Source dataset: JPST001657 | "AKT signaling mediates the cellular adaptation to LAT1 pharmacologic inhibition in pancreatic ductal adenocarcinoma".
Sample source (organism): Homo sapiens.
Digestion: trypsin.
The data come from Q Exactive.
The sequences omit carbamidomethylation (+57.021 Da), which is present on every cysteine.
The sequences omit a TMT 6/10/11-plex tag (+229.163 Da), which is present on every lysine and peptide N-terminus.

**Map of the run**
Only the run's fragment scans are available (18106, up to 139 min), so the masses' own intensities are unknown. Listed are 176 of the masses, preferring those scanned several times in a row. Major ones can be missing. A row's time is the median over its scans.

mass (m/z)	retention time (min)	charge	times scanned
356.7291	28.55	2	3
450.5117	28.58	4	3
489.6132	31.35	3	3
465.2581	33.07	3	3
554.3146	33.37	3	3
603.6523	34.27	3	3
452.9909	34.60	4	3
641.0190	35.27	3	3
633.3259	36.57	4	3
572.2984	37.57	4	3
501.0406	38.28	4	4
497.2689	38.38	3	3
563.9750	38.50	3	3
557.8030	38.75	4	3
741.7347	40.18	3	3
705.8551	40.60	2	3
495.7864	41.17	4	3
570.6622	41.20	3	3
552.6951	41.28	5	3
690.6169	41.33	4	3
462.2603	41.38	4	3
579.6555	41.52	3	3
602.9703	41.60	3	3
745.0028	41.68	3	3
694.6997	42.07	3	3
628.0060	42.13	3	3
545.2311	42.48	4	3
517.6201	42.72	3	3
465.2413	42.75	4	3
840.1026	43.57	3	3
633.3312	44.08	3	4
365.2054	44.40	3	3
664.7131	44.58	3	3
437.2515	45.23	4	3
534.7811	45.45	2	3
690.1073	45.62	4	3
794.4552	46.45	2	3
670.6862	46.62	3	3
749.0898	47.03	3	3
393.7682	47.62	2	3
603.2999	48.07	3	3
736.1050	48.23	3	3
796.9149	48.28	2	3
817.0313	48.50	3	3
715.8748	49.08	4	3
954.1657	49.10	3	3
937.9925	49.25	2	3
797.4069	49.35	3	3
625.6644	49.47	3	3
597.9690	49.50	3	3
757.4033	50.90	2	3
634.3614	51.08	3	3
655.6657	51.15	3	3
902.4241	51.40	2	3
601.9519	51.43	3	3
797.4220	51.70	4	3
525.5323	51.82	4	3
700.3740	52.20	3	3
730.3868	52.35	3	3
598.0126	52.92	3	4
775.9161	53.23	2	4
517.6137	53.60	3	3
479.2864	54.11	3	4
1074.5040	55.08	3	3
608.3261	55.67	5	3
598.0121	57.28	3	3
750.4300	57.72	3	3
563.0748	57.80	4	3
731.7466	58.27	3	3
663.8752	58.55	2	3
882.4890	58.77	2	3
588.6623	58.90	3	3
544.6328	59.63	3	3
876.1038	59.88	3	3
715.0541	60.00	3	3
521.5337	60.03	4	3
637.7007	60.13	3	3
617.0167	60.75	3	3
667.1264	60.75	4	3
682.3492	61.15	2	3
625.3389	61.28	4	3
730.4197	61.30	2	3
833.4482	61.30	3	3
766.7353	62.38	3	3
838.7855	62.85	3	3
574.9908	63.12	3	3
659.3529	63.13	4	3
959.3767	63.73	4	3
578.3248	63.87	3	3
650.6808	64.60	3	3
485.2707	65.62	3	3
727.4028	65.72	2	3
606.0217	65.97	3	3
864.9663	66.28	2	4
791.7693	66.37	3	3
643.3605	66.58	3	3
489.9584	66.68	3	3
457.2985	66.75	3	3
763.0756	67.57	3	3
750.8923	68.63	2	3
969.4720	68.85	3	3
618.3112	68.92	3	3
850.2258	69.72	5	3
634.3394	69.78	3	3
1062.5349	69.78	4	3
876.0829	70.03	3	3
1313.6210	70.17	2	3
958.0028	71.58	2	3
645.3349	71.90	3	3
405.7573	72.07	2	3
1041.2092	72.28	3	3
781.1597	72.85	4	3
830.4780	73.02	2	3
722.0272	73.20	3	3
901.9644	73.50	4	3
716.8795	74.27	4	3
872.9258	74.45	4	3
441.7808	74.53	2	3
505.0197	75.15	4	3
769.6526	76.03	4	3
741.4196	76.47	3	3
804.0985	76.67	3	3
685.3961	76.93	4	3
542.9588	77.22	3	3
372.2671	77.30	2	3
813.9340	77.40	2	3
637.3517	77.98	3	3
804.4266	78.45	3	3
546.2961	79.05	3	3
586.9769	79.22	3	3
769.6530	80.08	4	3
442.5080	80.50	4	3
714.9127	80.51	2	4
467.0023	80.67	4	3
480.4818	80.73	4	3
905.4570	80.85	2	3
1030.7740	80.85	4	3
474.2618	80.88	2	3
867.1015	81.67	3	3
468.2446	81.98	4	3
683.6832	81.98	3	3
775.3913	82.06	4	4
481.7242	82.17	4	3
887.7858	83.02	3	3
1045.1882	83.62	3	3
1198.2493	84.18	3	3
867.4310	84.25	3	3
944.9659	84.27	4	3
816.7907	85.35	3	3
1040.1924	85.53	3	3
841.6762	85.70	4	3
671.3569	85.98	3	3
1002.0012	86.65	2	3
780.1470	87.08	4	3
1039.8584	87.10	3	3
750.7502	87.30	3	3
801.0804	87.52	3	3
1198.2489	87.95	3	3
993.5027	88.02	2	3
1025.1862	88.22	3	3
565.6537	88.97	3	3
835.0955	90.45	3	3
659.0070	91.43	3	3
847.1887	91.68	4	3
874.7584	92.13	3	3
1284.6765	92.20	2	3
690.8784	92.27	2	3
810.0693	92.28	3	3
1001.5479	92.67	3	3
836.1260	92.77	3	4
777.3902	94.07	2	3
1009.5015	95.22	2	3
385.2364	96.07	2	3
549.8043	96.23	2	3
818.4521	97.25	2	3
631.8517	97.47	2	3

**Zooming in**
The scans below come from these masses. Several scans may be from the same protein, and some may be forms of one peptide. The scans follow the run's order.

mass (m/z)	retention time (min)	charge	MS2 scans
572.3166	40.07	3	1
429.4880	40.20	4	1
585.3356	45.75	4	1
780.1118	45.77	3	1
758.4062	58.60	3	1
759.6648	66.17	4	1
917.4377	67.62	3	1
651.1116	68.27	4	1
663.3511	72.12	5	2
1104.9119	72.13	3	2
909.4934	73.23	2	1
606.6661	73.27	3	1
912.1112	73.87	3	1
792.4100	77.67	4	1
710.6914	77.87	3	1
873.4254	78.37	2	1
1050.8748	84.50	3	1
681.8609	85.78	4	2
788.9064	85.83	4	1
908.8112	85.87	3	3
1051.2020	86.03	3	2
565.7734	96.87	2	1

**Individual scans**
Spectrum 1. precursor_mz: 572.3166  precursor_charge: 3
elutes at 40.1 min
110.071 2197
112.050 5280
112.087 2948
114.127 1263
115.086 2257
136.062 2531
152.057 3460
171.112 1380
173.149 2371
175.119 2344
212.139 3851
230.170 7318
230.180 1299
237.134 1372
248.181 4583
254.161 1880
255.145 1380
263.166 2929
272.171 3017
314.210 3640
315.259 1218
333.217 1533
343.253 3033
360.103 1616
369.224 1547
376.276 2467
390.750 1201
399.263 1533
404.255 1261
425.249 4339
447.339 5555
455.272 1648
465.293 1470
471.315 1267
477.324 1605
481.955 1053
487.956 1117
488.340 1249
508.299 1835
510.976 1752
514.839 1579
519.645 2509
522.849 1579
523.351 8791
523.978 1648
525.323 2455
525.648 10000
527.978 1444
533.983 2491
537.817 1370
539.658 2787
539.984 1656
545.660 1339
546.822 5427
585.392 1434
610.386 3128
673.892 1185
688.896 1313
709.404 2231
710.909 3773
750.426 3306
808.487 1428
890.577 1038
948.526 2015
Plausible peptides:
  LQRPTPST(+79.97)PRPR (65%)
  LQRPT(+79.97)PSTPRPR (30%)
The site of the modification is ambiguous.
Peak labels, taking the likeliest candidate:
- 112.087: immonium R-NH3
- 175.119: y1
- 230.170: tag ion
- 254.161: y2-H2O
- 255.145: y2-NH3
- 263.166: y4++
- 272.171: y2
- 314.210: b3++
- 315.259: a1
- 343.253: b1
- 404.255: b5-H2O++
- 471.315: b2
- 508.299: y4-NH3
- 525.323: y4
- 539.658: precursor-H3PO4+++
- 546.822: b8-H3PO4++
- 610.386: b3-NH3
- 808.487: b5-NH3

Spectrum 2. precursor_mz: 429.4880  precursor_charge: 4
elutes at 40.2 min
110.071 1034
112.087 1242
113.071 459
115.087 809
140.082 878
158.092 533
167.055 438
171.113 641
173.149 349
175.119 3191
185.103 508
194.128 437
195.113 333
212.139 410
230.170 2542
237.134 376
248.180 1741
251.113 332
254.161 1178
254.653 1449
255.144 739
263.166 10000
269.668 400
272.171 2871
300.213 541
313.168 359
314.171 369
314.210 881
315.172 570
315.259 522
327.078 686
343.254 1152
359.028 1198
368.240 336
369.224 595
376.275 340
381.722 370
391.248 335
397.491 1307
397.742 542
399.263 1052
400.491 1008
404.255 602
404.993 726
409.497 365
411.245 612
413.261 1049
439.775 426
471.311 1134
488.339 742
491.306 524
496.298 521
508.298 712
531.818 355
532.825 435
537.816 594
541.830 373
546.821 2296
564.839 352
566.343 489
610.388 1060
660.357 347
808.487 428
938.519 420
Plausible peptides:
  LQRPTPST(+79.97)PRPR (85%)
  LQRPTPS(+79.97)TPRPR (10%)
  LQRPT(+79.97)PSTPRPR (5%)
The site of the modification is ambiguous.
Peak labels, taking the likeliest candidate:
- 112.087: immonium R-NH3
- 158.092: y1-NH3
- 175.119: y1
- 230.170: tag ion
- 254.161: y2-H2O
- 254.653: y4-NH3++
- 255.144: y2-NH3
- 263.166: y4++
- 272.171: y2
- 314.210: b3++
- 315.259: a1
- 343.254: b1
- 404.255: b5-H2O++
- 404.993: precursor-H3PO4++++
- 411.245: y3-NH3
- 413.261: b5++
- 471.311: b2
- 496.298: b7-H2O++
- 508.298: y4-NH3
- 546.821: b8-H3PO4++
- 610.388: b3-NH3
- 808.487: b5-NH3

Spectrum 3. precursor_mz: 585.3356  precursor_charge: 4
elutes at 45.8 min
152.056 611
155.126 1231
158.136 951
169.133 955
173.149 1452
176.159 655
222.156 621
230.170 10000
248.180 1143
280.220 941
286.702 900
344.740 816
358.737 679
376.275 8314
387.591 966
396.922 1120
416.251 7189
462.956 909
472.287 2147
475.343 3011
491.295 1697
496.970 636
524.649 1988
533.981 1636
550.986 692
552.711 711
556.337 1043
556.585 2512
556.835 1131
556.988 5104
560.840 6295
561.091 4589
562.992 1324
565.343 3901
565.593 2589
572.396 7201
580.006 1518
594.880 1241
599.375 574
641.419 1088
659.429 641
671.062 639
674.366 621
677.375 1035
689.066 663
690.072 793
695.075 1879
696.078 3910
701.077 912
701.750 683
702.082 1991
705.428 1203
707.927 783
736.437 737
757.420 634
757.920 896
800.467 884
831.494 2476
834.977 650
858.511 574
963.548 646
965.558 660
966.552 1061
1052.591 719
Plausible peptides:
  KEDKPEGQS(+79.97)PVK (99%)
Peak labels:
- 230.170: tag ion
- 286.702: y3++
- 358.737: b2++
- 376.275: y1
- 396.922: b4+++
- 416.251: b3++
- 472.287: b6+++
- 475.343: y2
- 491.295: b7+++
- 533.981: b8+++
- 560.840: precursor-H3PO4++++
- 561.091: precursor-H3PO4++++ 13C
- 572.396: y3
- 594.880: b4++
- 641.419: y4-H3PO4
- 705.428: y9-H3PO4++
- 707.927: b6++
- 736.437: b7++
- 800.467: b8++
- 831.494: b3
- 834.977: b9-H3PO4++
- 1052.591: y8-H3PO4

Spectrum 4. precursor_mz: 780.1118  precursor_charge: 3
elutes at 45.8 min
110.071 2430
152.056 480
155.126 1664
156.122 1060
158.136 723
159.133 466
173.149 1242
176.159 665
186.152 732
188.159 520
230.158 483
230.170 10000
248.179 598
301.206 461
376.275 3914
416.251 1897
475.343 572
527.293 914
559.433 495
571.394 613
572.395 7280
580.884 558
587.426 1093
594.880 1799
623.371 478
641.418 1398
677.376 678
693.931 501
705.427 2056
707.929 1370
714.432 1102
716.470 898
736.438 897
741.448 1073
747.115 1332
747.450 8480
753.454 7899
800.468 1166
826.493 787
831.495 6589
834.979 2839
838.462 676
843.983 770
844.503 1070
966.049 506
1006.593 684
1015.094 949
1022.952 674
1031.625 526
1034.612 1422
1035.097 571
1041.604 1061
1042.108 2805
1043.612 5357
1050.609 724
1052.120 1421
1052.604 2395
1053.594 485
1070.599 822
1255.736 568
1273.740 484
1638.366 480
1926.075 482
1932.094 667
The same neutral mass as scan 3, at another charge and at about the same time. Shared peaks include that scan's b3++, b4++, b6++, b7++, b8++, y1, y2 and y3.
Plausible peptides:
  KEDKPEGQS(+79.97)PVK (99%)
Peak labels:
- 230.170: tag ion
- 376.275: y1
- 416.251: b3++
- 475.343: y2
- 559.433: a1
- 572.395: y3
- 587.426: b1
- 594.880: b4++
- 641.418: y4-H3PO4
- 705.427: y9-H3PO4++
- 707.929: b6++
- 716.470: b2
- 736.438: b7++
- 747.450: precursor-H3PO4+++
- 800.468: b8++
- 826.493: y6-H3PO4
- 831.495: b3
- 834.979: b9-H3PO4++

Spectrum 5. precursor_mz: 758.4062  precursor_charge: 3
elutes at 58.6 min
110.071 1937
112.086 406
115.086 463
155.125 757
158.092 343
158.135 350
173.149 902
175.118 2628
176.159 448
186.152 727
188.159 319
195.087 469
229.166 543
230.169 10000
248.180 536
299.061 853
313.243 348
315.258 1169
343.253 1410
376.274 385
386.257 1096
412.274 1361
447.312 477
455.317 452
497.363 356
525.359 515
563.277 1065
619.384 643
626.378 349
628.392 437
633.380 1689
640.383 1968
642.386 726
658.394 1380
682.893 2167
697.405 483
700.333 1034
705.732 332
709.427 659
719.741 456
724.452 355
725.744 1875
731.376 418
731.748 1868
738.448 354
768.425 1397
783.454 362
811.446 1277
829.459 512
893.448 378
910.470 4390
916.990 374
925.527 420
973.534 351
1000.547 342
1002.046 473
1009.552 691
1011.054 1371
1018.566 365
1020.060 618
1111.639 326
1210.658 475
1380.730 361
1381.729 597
Plausible peptides:
  LS(+79.97)LDGNPKPIHGTTER (99%)
Peak labels:
- 110.071: immonium H
- 112.086: immonium R-NH3
- 158.092: y1-NH3
- 175.118: y1
- 195.087: int(HG)
- 230.169: tag ion
- 315.258: a1
- 343.253: b1
- 412.274: b2-H3PO4
- 455.317: int(PK)
- 525.359: b3-H3PO4
- 563.277: y5
- 626.378: int(GNPK)
- 633.380: b8-H3PO4++
- 640.383: b4-H3PO4
- 682.893: y10++
- 697.405: b5-H3PO4
- 700.333: y6
- 725.744: precursor-H3PO4+++
- 738.448: b10-H3PO4++
- 768.425: y12++
- 811.446: b6-H3PO4
- 893.448: y8-NH3
- 910.470: y8
- 916.990: y15-H3PO4++

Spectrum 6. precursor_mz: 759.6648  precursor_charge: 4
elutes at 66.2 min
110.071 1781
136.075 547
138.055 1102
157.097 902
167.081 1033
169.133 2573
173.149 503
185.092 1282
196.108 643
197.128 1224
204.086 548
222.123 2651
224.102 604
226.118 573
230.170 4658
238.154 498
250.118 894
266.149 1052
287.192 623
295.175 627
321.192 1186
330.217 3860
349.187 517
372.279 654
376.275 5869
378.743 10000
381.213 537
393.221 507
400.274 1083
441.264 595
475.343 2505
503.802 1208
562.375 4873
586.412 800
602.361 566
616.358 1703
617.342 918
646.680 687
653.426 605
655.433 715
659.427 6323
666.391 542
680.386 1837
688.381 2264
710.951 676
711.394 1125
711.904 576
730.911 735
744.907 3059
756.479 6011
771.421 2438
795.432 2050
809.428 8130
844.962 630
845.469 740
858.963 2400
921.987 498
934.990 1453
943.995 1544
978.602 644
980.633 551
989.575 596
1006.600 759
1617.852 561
Plausible peptides:
  GLPRPQQPQQEEVTS(+79.97)PVVPPSVK (85%)
  GLPRPQQPQQEEVT(+79.97)SPVVPPSVK (10%)
The site of the modification is ambiguous.
Peak labels, taking the likeliest candidate:
- 157.097: int(PS-CO)
- 167.081: int(PS-H2O)
- 169.133: int(PV-CO)
- 185.092: int(PS)
- 197.128: int(PV)
- 226.118: int(PQ)
- 230.170: tag ion
- 287.192: b1
- 330.217: y4++
- 372.279: a2
- 376.275: y1
- 378.743: y5++
- 381.213: int(VPPS)
- 400.274: b2
- 475.343: y2
- 503.802: b7++
- 562.375: y3
- 616.358: b9++
- 653.426: b4
- 659.427: y4
- 680.386: b10++
- 744.907: b11++
- 756.479: y5
- 809.428: b12++
- 858.963: b13++
- 943.995: b15-H3PO4++
- 978.602: a7
- 989.575: b7-NH3
- 1006.600: b7
- 1617.852: b12

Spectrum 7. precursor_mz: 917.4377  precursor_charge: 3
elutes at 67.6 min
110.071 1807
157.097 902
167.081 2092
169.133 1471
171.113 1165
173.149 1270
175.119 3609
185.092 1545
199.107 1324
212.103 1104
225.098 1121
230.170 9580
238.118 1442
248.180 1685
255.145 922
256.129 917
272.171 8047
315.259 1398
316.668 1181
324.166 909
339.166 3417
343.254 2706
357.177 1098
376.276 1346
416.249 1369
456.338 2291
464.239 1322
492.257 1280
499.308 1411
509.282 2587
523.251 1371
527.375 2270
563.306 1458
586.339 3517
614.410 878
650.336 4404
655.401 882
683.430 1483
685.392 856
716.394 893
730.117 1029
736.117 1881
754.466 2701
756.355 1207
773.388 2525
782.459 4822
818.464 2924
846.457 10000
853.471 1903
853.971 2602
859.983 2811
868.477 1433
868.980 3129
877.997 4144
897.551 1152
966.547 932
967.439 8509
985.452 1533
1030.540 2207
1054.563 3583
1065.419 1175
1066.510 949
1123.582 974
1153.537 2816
Plausible peptides:
  SM(+15.99)VSPVPSPTGTISVPNSCPAS(+79.97)PR (90%)
  SM(+15.99)VSPVPSPTGTISVPNS(+79.97)CPASPR (10%)
The site of the modification is ambiguous.
Peak labels, taking the likeliest candidate:
- 175.119: y1
- 230.170: tag ion
- 238.118: int(PTG-H2O)
- 255.145: y2-NH3
- 256.129: int(PTG)
- 272.171: y2
- 357.177: int(PTGT)
- 464.239: b2
- 499.308: b3-CH4SO
- 509.282: y5-H3PO4
- 563.306: b3
- 586.339: b4-CH4SO
- 650.336: b4
- 782.459: b6-CH4SO
- 818.464: a6
- 846.457: b6
- 966.547: b8-CH4SO
- 967.439: y9-H3PO4
- 1030.540: b8
- 1065.419: y9
- 1066.510: y10-H3PO4
- 1153.537: y11-H3PO4

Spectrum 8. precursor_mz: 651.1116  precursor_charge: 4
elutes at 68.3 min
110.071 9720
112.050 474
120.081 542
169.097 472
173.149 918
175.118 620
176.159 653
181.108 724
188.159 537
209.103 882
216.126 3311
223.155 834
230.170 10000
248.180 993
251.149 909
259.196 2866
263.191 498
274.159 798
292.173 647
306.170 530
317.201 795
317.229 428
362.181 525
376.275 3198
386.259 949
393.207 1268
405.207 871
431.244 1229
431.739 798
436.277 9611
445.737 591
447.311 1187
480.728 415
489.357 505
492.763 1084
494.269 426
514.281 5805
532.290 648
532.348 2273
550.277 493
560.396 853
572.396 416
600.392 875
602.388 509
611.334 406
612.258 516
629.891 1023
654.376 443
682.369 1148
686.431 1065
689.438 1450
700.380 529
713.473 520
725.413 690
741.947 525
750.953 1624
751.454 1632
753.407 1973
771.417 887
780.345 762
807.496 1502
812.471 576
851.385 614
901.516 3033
Plausible peptides:
  SNT(+79.97)PAAHLEIKPDELAK (99%)
Peak labels:
- 110.071: immonium H
- 169.097: int(PA)
- 181.108: int(AH-CO)
- 209.103: int(AH)
- 223.155: int(HL-CO)
- 230.170: tag ion
- 251.149: int(HL)
- 317.201: b1
- 376.275: y1
- 431.244: b2
- 445.737: b7-H3PO4++
- 447.311: y2
- 514.281: b3-H3PO4
- 560.396: y3
- 600.392: int(EIK)
- 611.334: b4-H3PO4
- 612.258: b3
- 629.891: y7++
- 682.369: b5-H3PO4
- 686.431: y8++
- 689.438: y4
- 713.473: int(LEIK)
- 741.947: y9-H2O++
- 750.953: y9++
- 751.454: y9++ 13C
- 753.407: b6-H3PO4
- 780.345: b5
- 807.496: y10++
- 851.385: b6
- 901.516: y6

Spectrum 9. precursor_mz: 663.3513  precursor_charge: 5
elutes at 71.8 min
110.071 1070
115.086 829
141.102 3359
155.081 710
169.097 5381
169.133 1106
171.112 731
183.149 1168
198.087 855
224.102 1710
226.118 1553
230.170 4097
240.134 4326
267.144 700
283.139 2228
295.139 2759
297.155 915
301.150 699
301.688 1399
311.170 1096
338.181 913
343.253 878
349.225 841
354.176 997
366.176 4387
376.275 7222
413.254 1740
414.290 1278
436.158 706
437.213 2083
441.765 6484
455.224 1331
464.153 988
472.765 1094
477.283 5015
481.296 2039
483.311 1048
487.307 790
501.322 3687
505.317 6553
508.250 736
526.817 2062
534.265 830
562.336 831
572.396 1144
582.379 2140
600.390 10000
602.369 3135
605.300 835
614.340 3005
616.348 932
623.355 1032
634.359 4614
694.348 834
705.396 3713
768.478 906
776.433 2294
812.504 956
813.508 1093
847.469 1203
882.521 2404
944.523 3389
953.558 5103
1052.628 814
Plausible peptides:
  LASVPAGGAVAVS(+79.97)AAPGSAAPAAGSAPAAAEEK (50%)
  LASVPAGGAVAVSAAPGS(+79.97)AAPAAGSAPAAAEEK (20%)
  LASVPAGGAVAVSAAPGSAAPAAGS(+79.97)APAAAEEK (20%)
The site of the modification is ambiguous.
Peak labels, taking the likeliest candidate:
- 141.102: int(PA-CO)
- 155.081: int(PG)
- 169.097: int(PA)
- 171.112: int(AV)
- 226.118: int(PAG)
- 230.170: tag ion
- 240.134: int(AAP)
- 283.139: int(PAGG)
- 297.155: int(AAPG)
- 311.170: int(AAPA)
- 343.253: b1
- 354.176: int(PAGGA)
- 376.275: y1
- 414.290: b2
- 455.224: int(PAAGSA)
- 472.765: y7++
- 483.311: b3-H2O
- 487.307: y2-H2O
- 501.322: b3
- 505.317: y2
- 572.396: a4
- 582.379: b4-H2O
- 600.390: b4
- 616.348: y3-H2O
- 634.359: y3
- 705.396: y4
- 768.478: b6
- 776.433: y5
- 847.469: y6
- 882.521: b8
- 944.523: y7
- 953.558: b9
- 1052.628: b10

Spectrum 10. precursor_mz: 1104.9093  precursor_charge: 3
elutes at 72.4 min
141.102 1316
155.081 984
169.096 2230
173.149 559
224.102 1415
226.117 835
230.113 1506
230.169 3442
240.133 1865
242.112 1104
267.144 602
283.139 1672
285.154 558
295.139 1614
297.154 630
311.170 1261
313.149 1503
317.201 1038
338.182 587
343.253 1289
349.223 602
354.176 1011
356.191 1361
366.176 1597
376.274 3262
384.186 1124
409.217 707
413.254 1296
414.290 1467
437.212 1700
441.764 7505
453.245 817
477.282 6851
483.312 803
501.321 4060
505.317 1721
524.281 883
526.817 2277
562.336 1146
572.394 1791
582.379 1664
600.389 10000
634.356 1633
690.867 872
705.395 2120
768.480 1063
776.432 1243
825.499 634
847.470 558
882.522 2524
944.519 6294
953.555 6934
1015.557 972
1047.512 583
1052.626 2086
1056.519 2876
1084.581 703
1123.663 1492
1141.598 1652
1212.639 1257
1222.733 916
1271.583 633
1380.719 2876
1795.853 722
Plausible peptides:
  LASVPAGGAVAVSAAPGSAAPAAGS(+79.97)APAAAEEK (99%)
Peak labels:
- 141.102: int(PA-CO)
- 155.081: int(PG)
- 169.096: int(PA)
- 224.102: int(PGS-H2O)
- 226.117: int(PAG)
- 230.113: int(SAA)
- 230.169: tag ion
- 240.133: int(AAP)
- 242.112: int(PGS)
- 283.139: int(PAGG)
- 285.154: int(GGAV)
- 297.154: int(AAPG)
- 311.170: int(AAPA)
- 313.149: int(APGS)
- 343.253: b1
- 354.176: int(PAGGA)
- 376.274: y1
- 384.186: int(PGSAA)
- 414.290: b2
- 453.245: int(PAGGAV)
- 483.312: b3-H2O
- 501.321: b3
- 505.317: y2
- 572.394: a4
- 582.379: b4-H2O
- 600.389: b4
- 634.356: y3
- 690.867: y13-H3PO4++
- 705.395: y4
- 768.480: b6
- 776.432: y5
- 825.499: b7
- 847.470: y6
- 882.522: b8
- 944.519: y7
- 953.555: b9
- 1015.557: y8
- 1052.626: b10
- 1084.581: y9-H3PO4
- 1123.663: b11
- 1141.598: y10-H3PO4
- 1212.639: y11-H3PO4
- 1222.733: b12
- 1380.719: y13-H3PO4

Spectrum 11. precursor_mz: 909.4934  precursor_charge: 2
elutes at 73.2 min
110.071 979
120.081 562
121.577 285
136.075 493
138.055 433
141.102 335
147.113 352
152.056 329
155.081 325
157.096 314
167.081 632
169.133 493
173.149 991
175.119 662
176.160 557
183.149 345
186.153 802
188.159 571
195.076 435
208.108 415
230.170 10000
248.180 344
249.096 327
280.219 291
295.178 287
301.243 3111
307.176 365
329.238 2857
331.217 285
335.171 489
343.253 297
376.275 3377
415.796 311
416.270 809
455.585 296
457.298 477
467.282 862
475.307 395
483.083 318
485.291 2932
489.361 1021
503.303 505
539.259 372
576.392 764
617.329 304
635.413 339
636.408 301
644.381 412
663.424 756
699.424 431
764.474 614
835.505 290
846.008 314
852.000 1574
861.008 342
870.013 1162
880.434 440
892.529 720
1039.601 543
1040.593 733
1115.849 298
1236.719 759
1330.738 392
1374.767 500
Plausible peptides:
  VSS(+79.97)PVFGATSSIK (99%)
Peak labels:
- 120.081: immonium F
- 230.170: tag ion
- 301.243: a1
- 329.238: b1
- 376.275: y1
- 416.270: b2
- 485.291: b3-H3PO4
- 489.361: y2
- 576.392: y3
- 663.424: y4
- 764.474: y5
- 835.505: y6
- 892.529: y7
- 1039.601: y8

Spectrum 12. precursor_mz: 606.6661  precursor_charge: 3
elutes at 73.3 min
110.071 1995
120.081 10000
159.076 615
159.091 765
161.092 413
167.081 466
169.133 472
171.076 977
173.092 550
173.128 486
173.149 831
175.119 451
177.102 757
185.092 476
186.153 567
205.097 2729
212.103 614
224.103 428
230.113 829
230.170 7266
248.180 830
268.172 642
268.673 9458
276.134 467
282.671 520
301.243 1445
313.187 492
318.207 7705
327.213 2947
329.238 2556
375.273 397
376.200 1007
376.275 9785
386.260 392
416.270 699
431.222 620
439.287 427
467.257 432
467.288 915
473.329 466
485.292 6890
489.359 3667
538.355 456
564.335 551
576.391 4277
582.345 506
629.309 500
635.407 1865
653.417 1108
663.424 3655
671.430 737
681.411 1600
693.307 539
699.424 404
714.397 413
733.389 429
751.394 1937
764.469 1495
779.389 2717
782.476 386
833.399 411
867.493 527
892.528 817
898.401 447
The same neutral mass as scan 11, at another charge and at about the same time. The peaks in common include that scan's b1, b2, y1, y2, y3, y4, y5 and y7.
Plausible peptides:
  VSS(+79.97)PVFGATSSIK (98%)
Peak labels:
- 120.081: immonium F
- 173.092: int(AT)
- 177.102: int(FG-CO)
- 205.097: int(FG)
- 212.103: int(GAT-H2O)
- 230.113: int(GAT)
- 230.170: tag ion
- 276.134: int(FGA)
- 301.243: a1
- 329.238: b1
- 376.275: y1
- 416.270: b2
- 485.292: b3-H3PO4
- 489.359: y2
- 576.391: y3
- 582.345: b4-H3PO4
- 663.424: y4
- 681.411: b5-H3PO4
- 751.394: a5
- 764.469: y5
- 779.389: b5
- 892.528: y7

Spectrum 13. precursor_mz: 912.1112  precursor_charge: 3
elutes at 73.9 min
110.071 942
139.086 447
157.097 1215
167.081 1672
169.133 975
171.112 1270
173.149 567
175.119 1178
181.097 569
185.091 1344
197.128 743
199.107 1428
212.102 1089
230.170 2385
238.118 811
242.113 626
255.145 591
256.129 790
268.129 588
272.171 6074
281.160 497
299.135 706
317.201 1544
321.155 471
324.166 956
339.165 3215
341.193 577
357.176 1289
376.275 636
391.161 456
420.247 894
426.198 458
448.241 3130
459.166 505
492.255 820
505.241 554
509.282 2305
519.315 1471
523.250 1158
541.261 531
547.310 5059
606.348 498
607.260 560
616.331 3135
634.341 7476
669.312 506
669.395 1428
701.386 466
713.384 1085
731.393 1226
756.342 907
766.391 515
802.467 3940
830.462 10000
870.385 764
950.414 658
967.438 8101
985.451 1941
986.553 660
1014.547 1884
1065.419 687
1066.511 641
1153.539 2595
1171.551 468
Compared with scan 7, this peptide measures about 15.98 Da lighter. Recurring here: that scan's y1, y2 and y9. Shifted by that mass: scan 7's b4 to 634.341, b6 to 830.462, b8 to 1014.547.
Plausible peptides:
  SMVSPVPSPTGTISVPNSCPAS(+79.97)PR (99%)
Peak labels:
- 157.097: int(SP-CO)
- 167.081: int(SP-H2O)
- 169.133: int(PV-CO)
- 171.112: int(PT-CO)
- 175.119: y1
- 181.097: int(PT-H2O)
- 185.091: int(SP)
- 197.128: int(PV)
- 199.107: int(PT)
- 212.102: int(PN)
- 230.170: tag ion
- 238.118: int(PTG-H2O)
- 255.145: y2-NH3
- 256.129: int(PTG)
- 272.171: y2
- 299.135: int(PNS)
- 317.201: b1
- 341.193: y3-H3PO4
- 357.176: int(PTGT)
- 420.247: a2
- 448.241: b2
- 459.166: int(PNSC)
- 509.282: y5-H3PO4
- 519.315: a3
- 541.261: int(PSPTGT)
- 547.310: b3
- 606.348: a4
- 607.260: y5
- 616.331: b4-H2O
- 634.341: b4
- 669.312: y6-H3PO4
- 713.384: b5-H2O
- 731.393: b5
- 756.342: y7-H3PO4
- 802.467: a6
- 830.462: b6
- 870.385: y8-H3PO4
- 967.438: y9-H3PO4
- 986.553: a8
- 1014.547: b8
- 1065.419: y9
- 1066.511: y10-H3PO4
- 1153.539: y11-H3PO4

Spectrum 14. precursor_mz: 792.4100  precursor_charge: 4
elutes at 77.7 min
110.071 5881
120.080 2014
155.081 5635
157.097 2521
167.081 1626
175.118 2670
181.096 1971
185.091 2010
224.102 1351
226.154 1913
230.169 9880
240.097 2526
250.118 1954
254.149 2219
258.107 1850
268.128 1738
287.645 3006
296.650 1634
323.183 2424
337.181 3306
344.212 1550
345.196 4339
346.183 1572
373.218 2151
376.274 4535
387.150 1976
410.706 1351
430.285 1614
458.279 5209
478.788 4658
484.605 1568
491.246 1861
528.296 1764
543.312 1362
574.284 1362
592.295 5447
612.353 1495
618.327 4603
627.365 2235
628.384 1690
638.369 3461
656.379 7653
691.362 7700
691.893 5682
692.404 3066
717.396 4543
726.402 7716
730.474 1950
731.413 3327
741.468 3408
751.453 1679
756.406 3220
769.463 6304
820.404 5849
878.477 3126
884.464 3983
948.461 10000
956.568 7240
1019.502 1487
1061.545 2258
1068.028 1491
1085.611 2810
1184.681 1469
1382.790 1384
Plausible peptides:
  NM(+15.99)TVEQLLTGSPTS(+79.97)PTVEPEKPTR (85%)
  NM(+15.99)TVEQLLTGS(+79.97)PTSPTVEPEKPTR (5%)
The site of the modification is ambiguous.
Peak labels, taking the likeliest candidate:
- 175.118: y1
- 230.169: tag ion
- 344.212: b1
- 373.218: y3
- 478.788: y6++
- 491.246: b2
- 528.296: b3-CH4SO
- 543.312: y7++
- 574.284: b3-H2O
- 592.295: b3
- 627.365: b4-CH4SO
- 691.362: b4
- 691.893: y10++
- 726.402: y11-H3PO4++
- 730.474: y4
- 756.406: b5-CH4SO
- 820.404: b5
- 884.464: b6-CH4SO
- 948.461: b6
- 956.568: y6
- 1061.545: b7
- 1085.611: y7
- 1184.681: y8
- 1382.790: y10

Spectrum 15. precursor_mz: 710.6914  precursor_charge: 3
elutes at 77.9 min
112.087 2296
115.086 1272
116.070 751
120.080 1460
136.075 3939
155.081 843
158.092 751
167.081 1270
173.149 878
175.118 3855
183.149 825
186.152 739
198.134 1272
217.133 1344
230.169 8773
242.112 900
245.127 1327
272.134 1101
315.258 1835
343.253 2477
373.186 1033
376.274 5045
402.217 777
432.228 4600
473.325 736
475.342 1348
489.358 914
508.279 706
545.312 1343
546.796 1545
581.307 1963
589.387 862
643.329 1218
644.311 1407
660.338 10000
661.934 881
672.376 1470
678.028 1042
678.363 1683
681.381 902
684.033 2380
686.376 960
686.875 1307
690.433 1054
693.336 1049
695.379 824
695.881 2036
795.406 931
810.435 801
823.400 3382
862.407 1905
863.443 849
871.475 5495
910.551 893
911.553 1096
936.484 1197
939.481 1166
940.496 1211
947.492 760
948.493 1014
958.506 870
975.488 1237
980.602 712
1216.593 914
Plausible peptides:
  SDLDYIRS(+79.97)PLPFQNR (99%)
Peak labels:
- 112.087: immonium R-NH3
- 120.080: immonium F
- 136.075: immonium Y
- 158.092: y1-NH3
- 175.118: y1
- 217.133: int(PF-CO)
- 230.169: tag ion
- 245.127: int(PF)
- 272.134: y2-NH3
- 373.186: int(PFQ)
- 432.228: b2
- 545.312: b3
- 546.796: b7++
- 581.307: b8-H3PO4++
- 644.311: y5-NH3
- 660.338: b4
- 678.028: precursor-H3PO4+++
- 678.363: precursor-H3PO4+++ 13C
- 686.376: b10-H3PO4++
- 686.875: y11-H3PO4++
- 795.406: a5
- 823.400: b5
- 871.475: y7
- 936.484: b6
- 940.496: y8-H3PO4

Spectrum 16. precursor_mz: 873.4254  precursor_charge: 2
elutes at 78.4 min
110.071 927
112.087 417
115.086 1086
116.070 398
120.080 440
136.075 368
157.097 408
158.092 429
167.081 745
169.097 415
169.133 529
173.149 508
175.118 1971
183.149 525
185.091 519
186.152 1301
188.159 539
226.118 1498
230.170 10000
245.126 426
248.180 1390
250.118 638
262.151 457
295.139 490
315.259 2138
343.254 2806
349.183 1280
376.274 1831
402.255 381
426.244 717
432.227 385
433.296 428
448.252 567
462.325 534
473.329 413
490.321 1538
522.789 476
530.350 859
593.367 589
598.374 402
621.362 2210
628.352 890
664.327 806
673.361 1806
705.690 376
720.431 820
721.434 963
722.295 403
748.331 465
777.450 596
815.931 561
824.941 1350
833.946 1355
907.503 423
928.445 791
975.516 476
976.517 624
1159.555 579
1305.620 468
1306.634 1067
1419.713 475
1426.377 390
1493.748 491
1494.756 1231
Plausible peptides:
  IFMVGES(+79.97)PQVSSR (99%)
Peak labels:
- 112.087: immonium R-NH3
- 120.080: immonium F
- 158.092: y1-NH3
- 175.118: y1
- 230.170: tag ion
- 245.126: y2-NH3
- 262.151: y2
- 315.259: a1
- 343.254: b1
- 349.183: y3
- 448.252: y4
- 462.325: a2
- 490.321: b2
- 593.367: a3
- 621.362: b3
- 673.361: y6
- 720.431: b4
- 777.450: b5
- 928.445: y9-H3PO4
- 975.516: b7-H3PO4
- 1305.620: y12-H3PO4

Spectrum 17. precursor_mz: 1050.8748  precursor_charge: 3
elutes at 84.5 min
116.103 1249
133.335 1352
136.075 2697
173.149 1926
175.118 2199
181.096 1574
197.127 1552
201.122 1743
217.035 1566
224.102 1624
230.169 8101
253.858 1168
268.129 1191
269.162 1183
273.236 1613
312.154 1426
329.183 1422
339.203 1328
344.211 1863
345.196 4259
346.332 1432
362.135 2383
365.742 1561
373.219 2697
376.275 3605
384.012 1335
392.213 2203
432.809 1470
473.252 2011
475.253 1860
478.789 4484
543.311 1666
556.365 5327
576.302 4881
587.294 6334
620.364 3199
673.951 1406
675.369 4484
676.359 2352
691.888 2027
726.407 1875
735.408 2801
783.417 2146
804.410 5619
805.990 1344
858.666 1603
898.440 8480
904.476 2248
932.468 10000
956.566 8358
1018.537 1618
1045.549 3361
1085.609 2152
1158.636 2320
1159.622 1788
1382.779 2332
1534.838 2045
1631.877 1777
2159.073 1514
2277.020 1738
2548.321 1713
Relative to scan 14, the neutral mass is about 16.01 Da lighter. Recurring here: that scan's y1, y3, y6, y6++, y7, y7++, y10 and y10++. Shifted by that mass: scan 14's b4 to 675.369, b5 to 804.410, b6 to 932.468, b7 to 1045.549.
Plausible peptides:
  NMTVEQLLTGSPTS(+79.97)PTVEPEKPTR (55%)
  NMTVEQLLTGS(+79.97)PTSPTVEPEKPTR (30%)
  NMTVEQLLTGSPT(+79.97)SPTVEPEKPTR (10%)
The site of the modification is ambiguous.
Peak labels, taking the likeliest candidate:
- 175.118: y1
- 230.169: tag ion
- 344.211: b1
- 365.742: y4++
- 373.219: y3
- 475.253: b2
- 478.789: y6++
- 543.311: y7++
- 556.365: int(KPT)
- 576.302: b3
- 675.369: b4
- 691.888: y10++
- 726.407: y11-H3PO4++
- 804.410: b5
- 904.476: a6
- 932.468: b6
- 956.566: y6
- 1045.549: b7
- 1085.609: y7
- 1158.636: b8
- 1382.779: y10

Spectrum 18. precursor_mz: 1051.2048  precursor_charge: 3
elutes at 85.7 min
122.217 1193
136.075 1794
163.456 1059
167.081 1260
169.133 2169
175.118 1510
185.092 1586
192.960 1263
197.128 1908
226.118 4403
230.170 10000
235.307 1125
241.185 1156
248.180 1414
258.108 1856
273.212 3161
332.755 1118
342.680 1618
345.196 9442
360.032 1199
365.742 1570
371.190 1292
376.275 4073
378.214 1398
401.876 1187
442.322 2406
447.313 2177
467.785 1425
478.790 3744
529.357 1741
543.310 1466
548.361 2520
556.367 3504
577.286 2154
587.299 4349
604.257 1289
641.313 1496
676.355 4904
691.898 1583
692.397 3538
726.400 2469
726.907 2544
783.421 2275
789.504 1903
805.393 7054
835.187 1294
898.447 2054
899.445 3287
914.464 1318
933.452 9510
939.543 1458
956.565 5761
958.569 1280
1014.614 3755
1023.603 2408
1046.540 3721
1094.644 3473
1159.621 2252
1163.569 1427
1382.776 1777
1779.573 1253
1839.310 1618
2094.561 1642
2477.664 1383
Against scan 14, the neutral mass is about 15.02 Da lighter. Shared peaks include scan 14's y1, y6, y6++, y7++, y10 and y10++.
Plausible peptides:
  N(+0.98)MT(+79.97)VEQLLTGSPTSPTVEPEKPTR (60%)
  NMT(+79.97)VEQLLTGSPTSPTVEPEKPTR selected as M+1 (10%)
Either deamidation, or the instrument picked a heavier isotope.
Peak labels, taking the likeliest candidate:
- 175.118: y1
- 230.170: tag ion
- 345.196: b1
- 365.742: y4++
- 371.190: int(EQL)
- 478.790: y6++
- 543.310: y7++
- 556.367: int(KPT)
- 691.898: y10++
- 726.400: y11-H2O++
- 726.907: y11-H2O++ 13C
- 939.543: y6-NH3
- 956.565: y6
- 1382.776: y10

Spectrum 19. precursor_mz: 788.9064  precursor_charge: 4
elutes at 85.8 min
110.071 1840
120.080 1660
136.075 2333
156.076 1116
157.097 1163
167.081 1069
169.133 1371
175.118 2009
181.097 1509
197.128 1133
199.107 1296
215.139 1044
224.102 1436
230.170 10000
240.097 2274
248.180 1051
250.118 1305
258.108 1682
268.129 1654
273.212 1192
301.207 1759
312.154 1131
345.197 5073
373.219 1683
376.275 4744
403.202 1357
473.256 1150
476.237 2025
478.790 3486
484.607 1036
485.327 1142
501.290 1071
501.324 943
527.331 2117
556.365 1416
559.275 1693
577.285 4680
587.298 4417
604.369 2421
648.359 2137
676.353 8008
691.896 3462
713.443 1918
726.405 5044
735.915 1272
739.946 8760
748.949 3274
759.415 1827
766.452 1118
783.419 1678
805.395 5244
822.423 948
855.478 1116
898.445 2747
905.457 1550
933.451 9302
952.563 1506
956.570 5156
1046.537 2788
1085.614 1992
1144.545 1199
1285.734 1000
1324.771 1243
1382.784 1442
Plausible peptides:
  N(+0.98)MT(+79.97)VEQLLTGSPTSPTVEPEKPTR selected as M+1 (65%)
Peak labels:
- 175.118: y1
- 230.170: tag ion
- 345.197: b1
- 373.219: y3
- 476.237: b2
- 478.790: y6++
- 556.365: int(KPT)
- 559.275: b3-H3PO4
- 691.896: y10++
- 726.405: y11-H2O++
- 956.570: y6
- 1085.614: y7
- 1285.734: y9
- 1382.784: y10

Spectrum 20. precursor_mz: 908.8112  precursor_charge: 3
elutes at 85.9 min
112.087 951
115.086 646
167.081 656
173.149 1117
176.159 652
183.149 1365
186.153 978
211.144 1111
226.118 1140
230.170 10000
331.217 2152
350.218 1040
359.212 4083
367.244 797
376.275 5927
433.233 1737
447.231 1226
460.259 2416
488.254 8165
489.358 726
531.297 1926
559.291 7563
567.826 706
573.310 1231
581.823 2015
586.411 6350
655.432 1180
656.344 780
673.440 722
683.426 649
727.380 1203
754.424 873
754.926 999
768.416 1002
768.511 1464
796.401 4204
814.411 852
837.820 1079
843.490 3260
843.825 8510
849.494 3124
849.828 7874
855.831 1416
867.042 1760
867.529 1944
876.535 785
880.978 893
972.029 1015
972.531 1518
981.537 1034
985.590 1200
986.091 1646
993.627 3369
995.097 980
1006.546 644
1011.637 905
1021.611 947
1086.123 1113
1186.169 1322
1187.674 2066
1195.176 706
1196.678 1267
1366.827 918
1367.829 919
Plausible peptides:
  EEAPAS(+79.97)PLRPLYPQIS(+79.97)PLK (99%)
Peak labels:
- 112.087: immonium R-NH3
- 183.149: int(PL-CO)
- 211.144: int(PL)
- 226.118: int(PQ)
- 230.170: tag ion
- 331.217: a1
- 359.212: b1
- 367.244: int(PLR)
- 376.275: y1
- 460.259: a2
- 488.254: b2
- 489.358: y2
- 531.297: a3
- 559.291: b3
- 581.823: b9-H3PO4++
- 586.411: y3
- 655.432: y4-H3PO4
- 656.344: b4
- 727.380: b5
- 768.416: b12-H3PO4++
- 768.511: y5-H3PO4
- 796.401: b6-H3PO4
- 867.042: y13-H3PO4++
- 880.978: b14-H3PO4++
- 993.627: y7-H3PO4
- 1006.546: b8-H3PO4
- 1366.827: y10-H3PO4
- 1367.829: y10-H3PO4 13C

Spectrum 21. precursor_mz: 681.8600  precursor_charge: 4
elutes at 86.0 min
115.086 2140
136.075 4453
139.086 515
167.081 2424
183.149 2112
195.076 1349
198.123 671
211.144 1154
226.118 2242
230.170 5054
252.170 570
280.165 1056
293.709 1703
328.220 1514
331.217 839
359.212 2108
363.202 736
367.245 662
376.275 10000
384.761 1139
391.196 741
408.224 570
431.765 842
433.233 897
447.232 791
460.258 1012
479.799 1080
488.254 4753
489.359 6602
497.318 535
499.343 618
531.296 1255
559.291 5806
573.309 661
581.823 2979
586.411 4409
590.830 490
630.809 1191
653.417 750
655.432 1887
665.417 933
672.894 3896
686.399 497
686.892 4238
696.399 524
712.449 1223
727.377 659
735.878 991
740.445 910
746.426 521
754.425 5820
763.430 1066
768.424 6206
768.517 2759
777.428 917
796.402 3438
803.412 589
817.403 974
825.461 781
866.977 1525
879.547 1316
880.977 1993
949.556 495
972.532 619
Same neutral mass as scan 20, in a different charge state and at about the same time. Shared peaks include scan 20's b1, b2, b3, b5, y1, y2 and y3.
Plausible peptides:
  EEAPAS(+79.97)PLRPLYPQIS(+79.97)PLK (99%)
Peak labels:
- 136.075: immonium Y
- 183.149: int(PL-CO)
- 198.123: int(PQ-CO)
- 211.144: int(PL)
- 226.118: int(PQ)
- 230.170: tag ion
- 293.709: y3++
- 328.220: y4-H3PO4++
- 331.217: a1
- 359.212: b1
- 367.245: int(PLR)
- 376.275: y1
- 384.761: y5-H3PO4++
- 460.258: a2
- 488.254: b2
- 489.359: y2
- 497.318: y7-H3PO4++
- 531.296: a3
- 559.291: b3
- 581.823: b9-H3PO4++
- 586.411: y3
- 630.809: b9++
- 655.432: y4-H3PO4
- 686.892: b11-H3PO4++
- 727.377: b5
- 735.878: b11++
- 740.445: int(PLRPLY)
- 768.424: b12-H3PO4++
- 768.517: y5-H3PO4
- 796.402: b6-H3PO4
- 817.403: b12++
- 880.977: b14-H3PO4++

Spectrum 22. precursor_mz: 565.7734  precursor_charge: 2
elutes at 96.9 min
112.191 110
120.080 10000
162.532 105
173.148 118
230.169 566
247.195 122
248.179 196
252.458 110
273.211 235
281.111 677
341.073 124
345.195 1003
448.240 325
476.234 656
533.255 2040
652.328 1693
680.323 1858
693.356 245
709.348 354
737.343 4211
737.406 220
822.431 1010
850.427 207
Plausible peptides:
  DMGFGLFD (99%)
Peak labels:
- 120.080: immonium F
- 230.169: tag ion
- 281.111: y2
- 345.195: b1
- 448.240: a2
- 476.234: b2
- 533.255: b3
- 652.328: a4
- 680.323: b4
- 709.348: a5
- 737.343: b5
- 822.431: a6
- 850.427: b6

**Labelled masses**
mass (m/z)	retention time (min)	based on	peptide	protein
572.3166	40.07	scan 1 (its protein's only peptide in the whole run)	LQRPTPST(+79.97)PRPR (site uncertain)	ZNF335 (rests on one peptide)
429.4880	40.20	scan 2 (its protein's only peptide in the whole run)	LQRPTPST(+79.97)PRPR (site uncertain)	ZNF335 (rests on one peptide)
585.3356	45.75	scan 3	KEDKPEGQS(+79.97)PVK	UBE2O
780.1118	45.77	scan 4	KEDKPEGQS(+79.97)PVK	UBE2O
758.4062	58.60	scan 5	LS(+79.97)LDGNPKPIHGTTER	SPATS2L
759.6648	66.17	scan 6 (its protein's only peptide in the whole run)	GLPRPQQPQQEEVTS(+79.97)PVVPPSVK (site uncertain)	NRBP1 (rests on one peptide)
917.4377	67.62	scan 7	SM(+15.99)VSPVPSPTGTISVPNSCPAS(+79.97)PR (site uncertain)	FOXK1
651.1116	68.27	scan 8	SNT(+79.97)PAAHLEIKPDELAK	SPATS2L
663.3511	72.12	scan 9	LASVPAGGAVAVS(+79.97)AAPGSAAPAAGSAPAAAEEK (site uncertain)	RPLP2
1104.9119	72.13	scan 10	LASVPAGGAVAVSAAPGSAAPAAGS(+79.97)APAAAEEK	RPLP2
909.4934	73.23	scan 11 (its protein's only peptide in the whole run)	VSS(+79.97)PVFGATSSIK	RBBP8 (rests on one peptide)
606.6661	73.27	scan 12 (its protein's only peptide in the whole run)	VSS(+79.97)PVFGATSSIK	RBBP8 (rests on one peptide)
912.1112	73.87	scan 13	SMVSPVPSPTGTISVPNSCPAS(+79.97)PR	FOXK1
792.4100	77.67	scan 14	NM(+15.99)TVEQLLTGSPTS(+79.97)PTVEPEKPTR (site uncertain)	UBE2O
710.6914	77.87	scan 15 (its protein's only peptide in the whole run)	SDLDYIRS(+79.97)PLPFQNR	AKAP9 (rests on one peptide)
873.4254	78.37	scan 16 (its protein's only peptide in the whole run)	IFMVGES(+79.97)PQVSSR	HELB (rests on one peptide)
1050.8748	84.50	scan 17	NMTVEQLLTGSPTS(+79.97)PTVEPEKPTR (site uncertain)	UBE2O
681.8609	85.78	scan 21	EEAPAS(+79.97)PLRPLYPQIS(+79.97)PLK	FOXK1
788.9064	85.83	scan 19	N(+0.98)MT(+79.97)VEQLLTGSPTSPTVEPEKPTR selected as M+1 (uncertain)	UBE2O, if the peptide is right
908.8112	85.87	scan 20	EEAPAS(+79.97)PLRPLYPQIS(+79.97)PLK	FOXK1
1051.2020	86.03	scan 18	N(+0.98)MT(+79.97)VEQLLTGSPTSPTVEPEKPTR (uncertain)	UBE2O, if the peptide is right
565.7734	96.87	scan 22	DMGFGLFD	RPLP2 (or a close relative)

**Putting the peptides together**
- Scans 3, 4, 14 and 17: 2 peptides of (E3-independent) E2 ubiquitin-conjugating enzyme (UBE2O, Q9C0C9). These scans cover residues 826-849 and 888-899 of its 1292 residues. Scans 18 and 19 may belong here too.
- Scans 5 and 8: 2 peptides of SPATS2-like protein (SPATS2L, Q9NUQ6). These scans cover residues 158-173 and 199-215 of its 558 residues.
- Scans 7, 13, 20 and 21: 2 peptides of Forkhead box protein K1 (FOXK1, P85037). These scans cover residues 208-226 and 236-259 of its 733 residues.
- Scans 9, 10 and 22: 2 peptides of Large ribosomal subunit protein P2 (RPLP2, P05387). These scans cover residues 62-94 and 108-115 of its 115 residues. 1 of the peptides could also come from a close relative.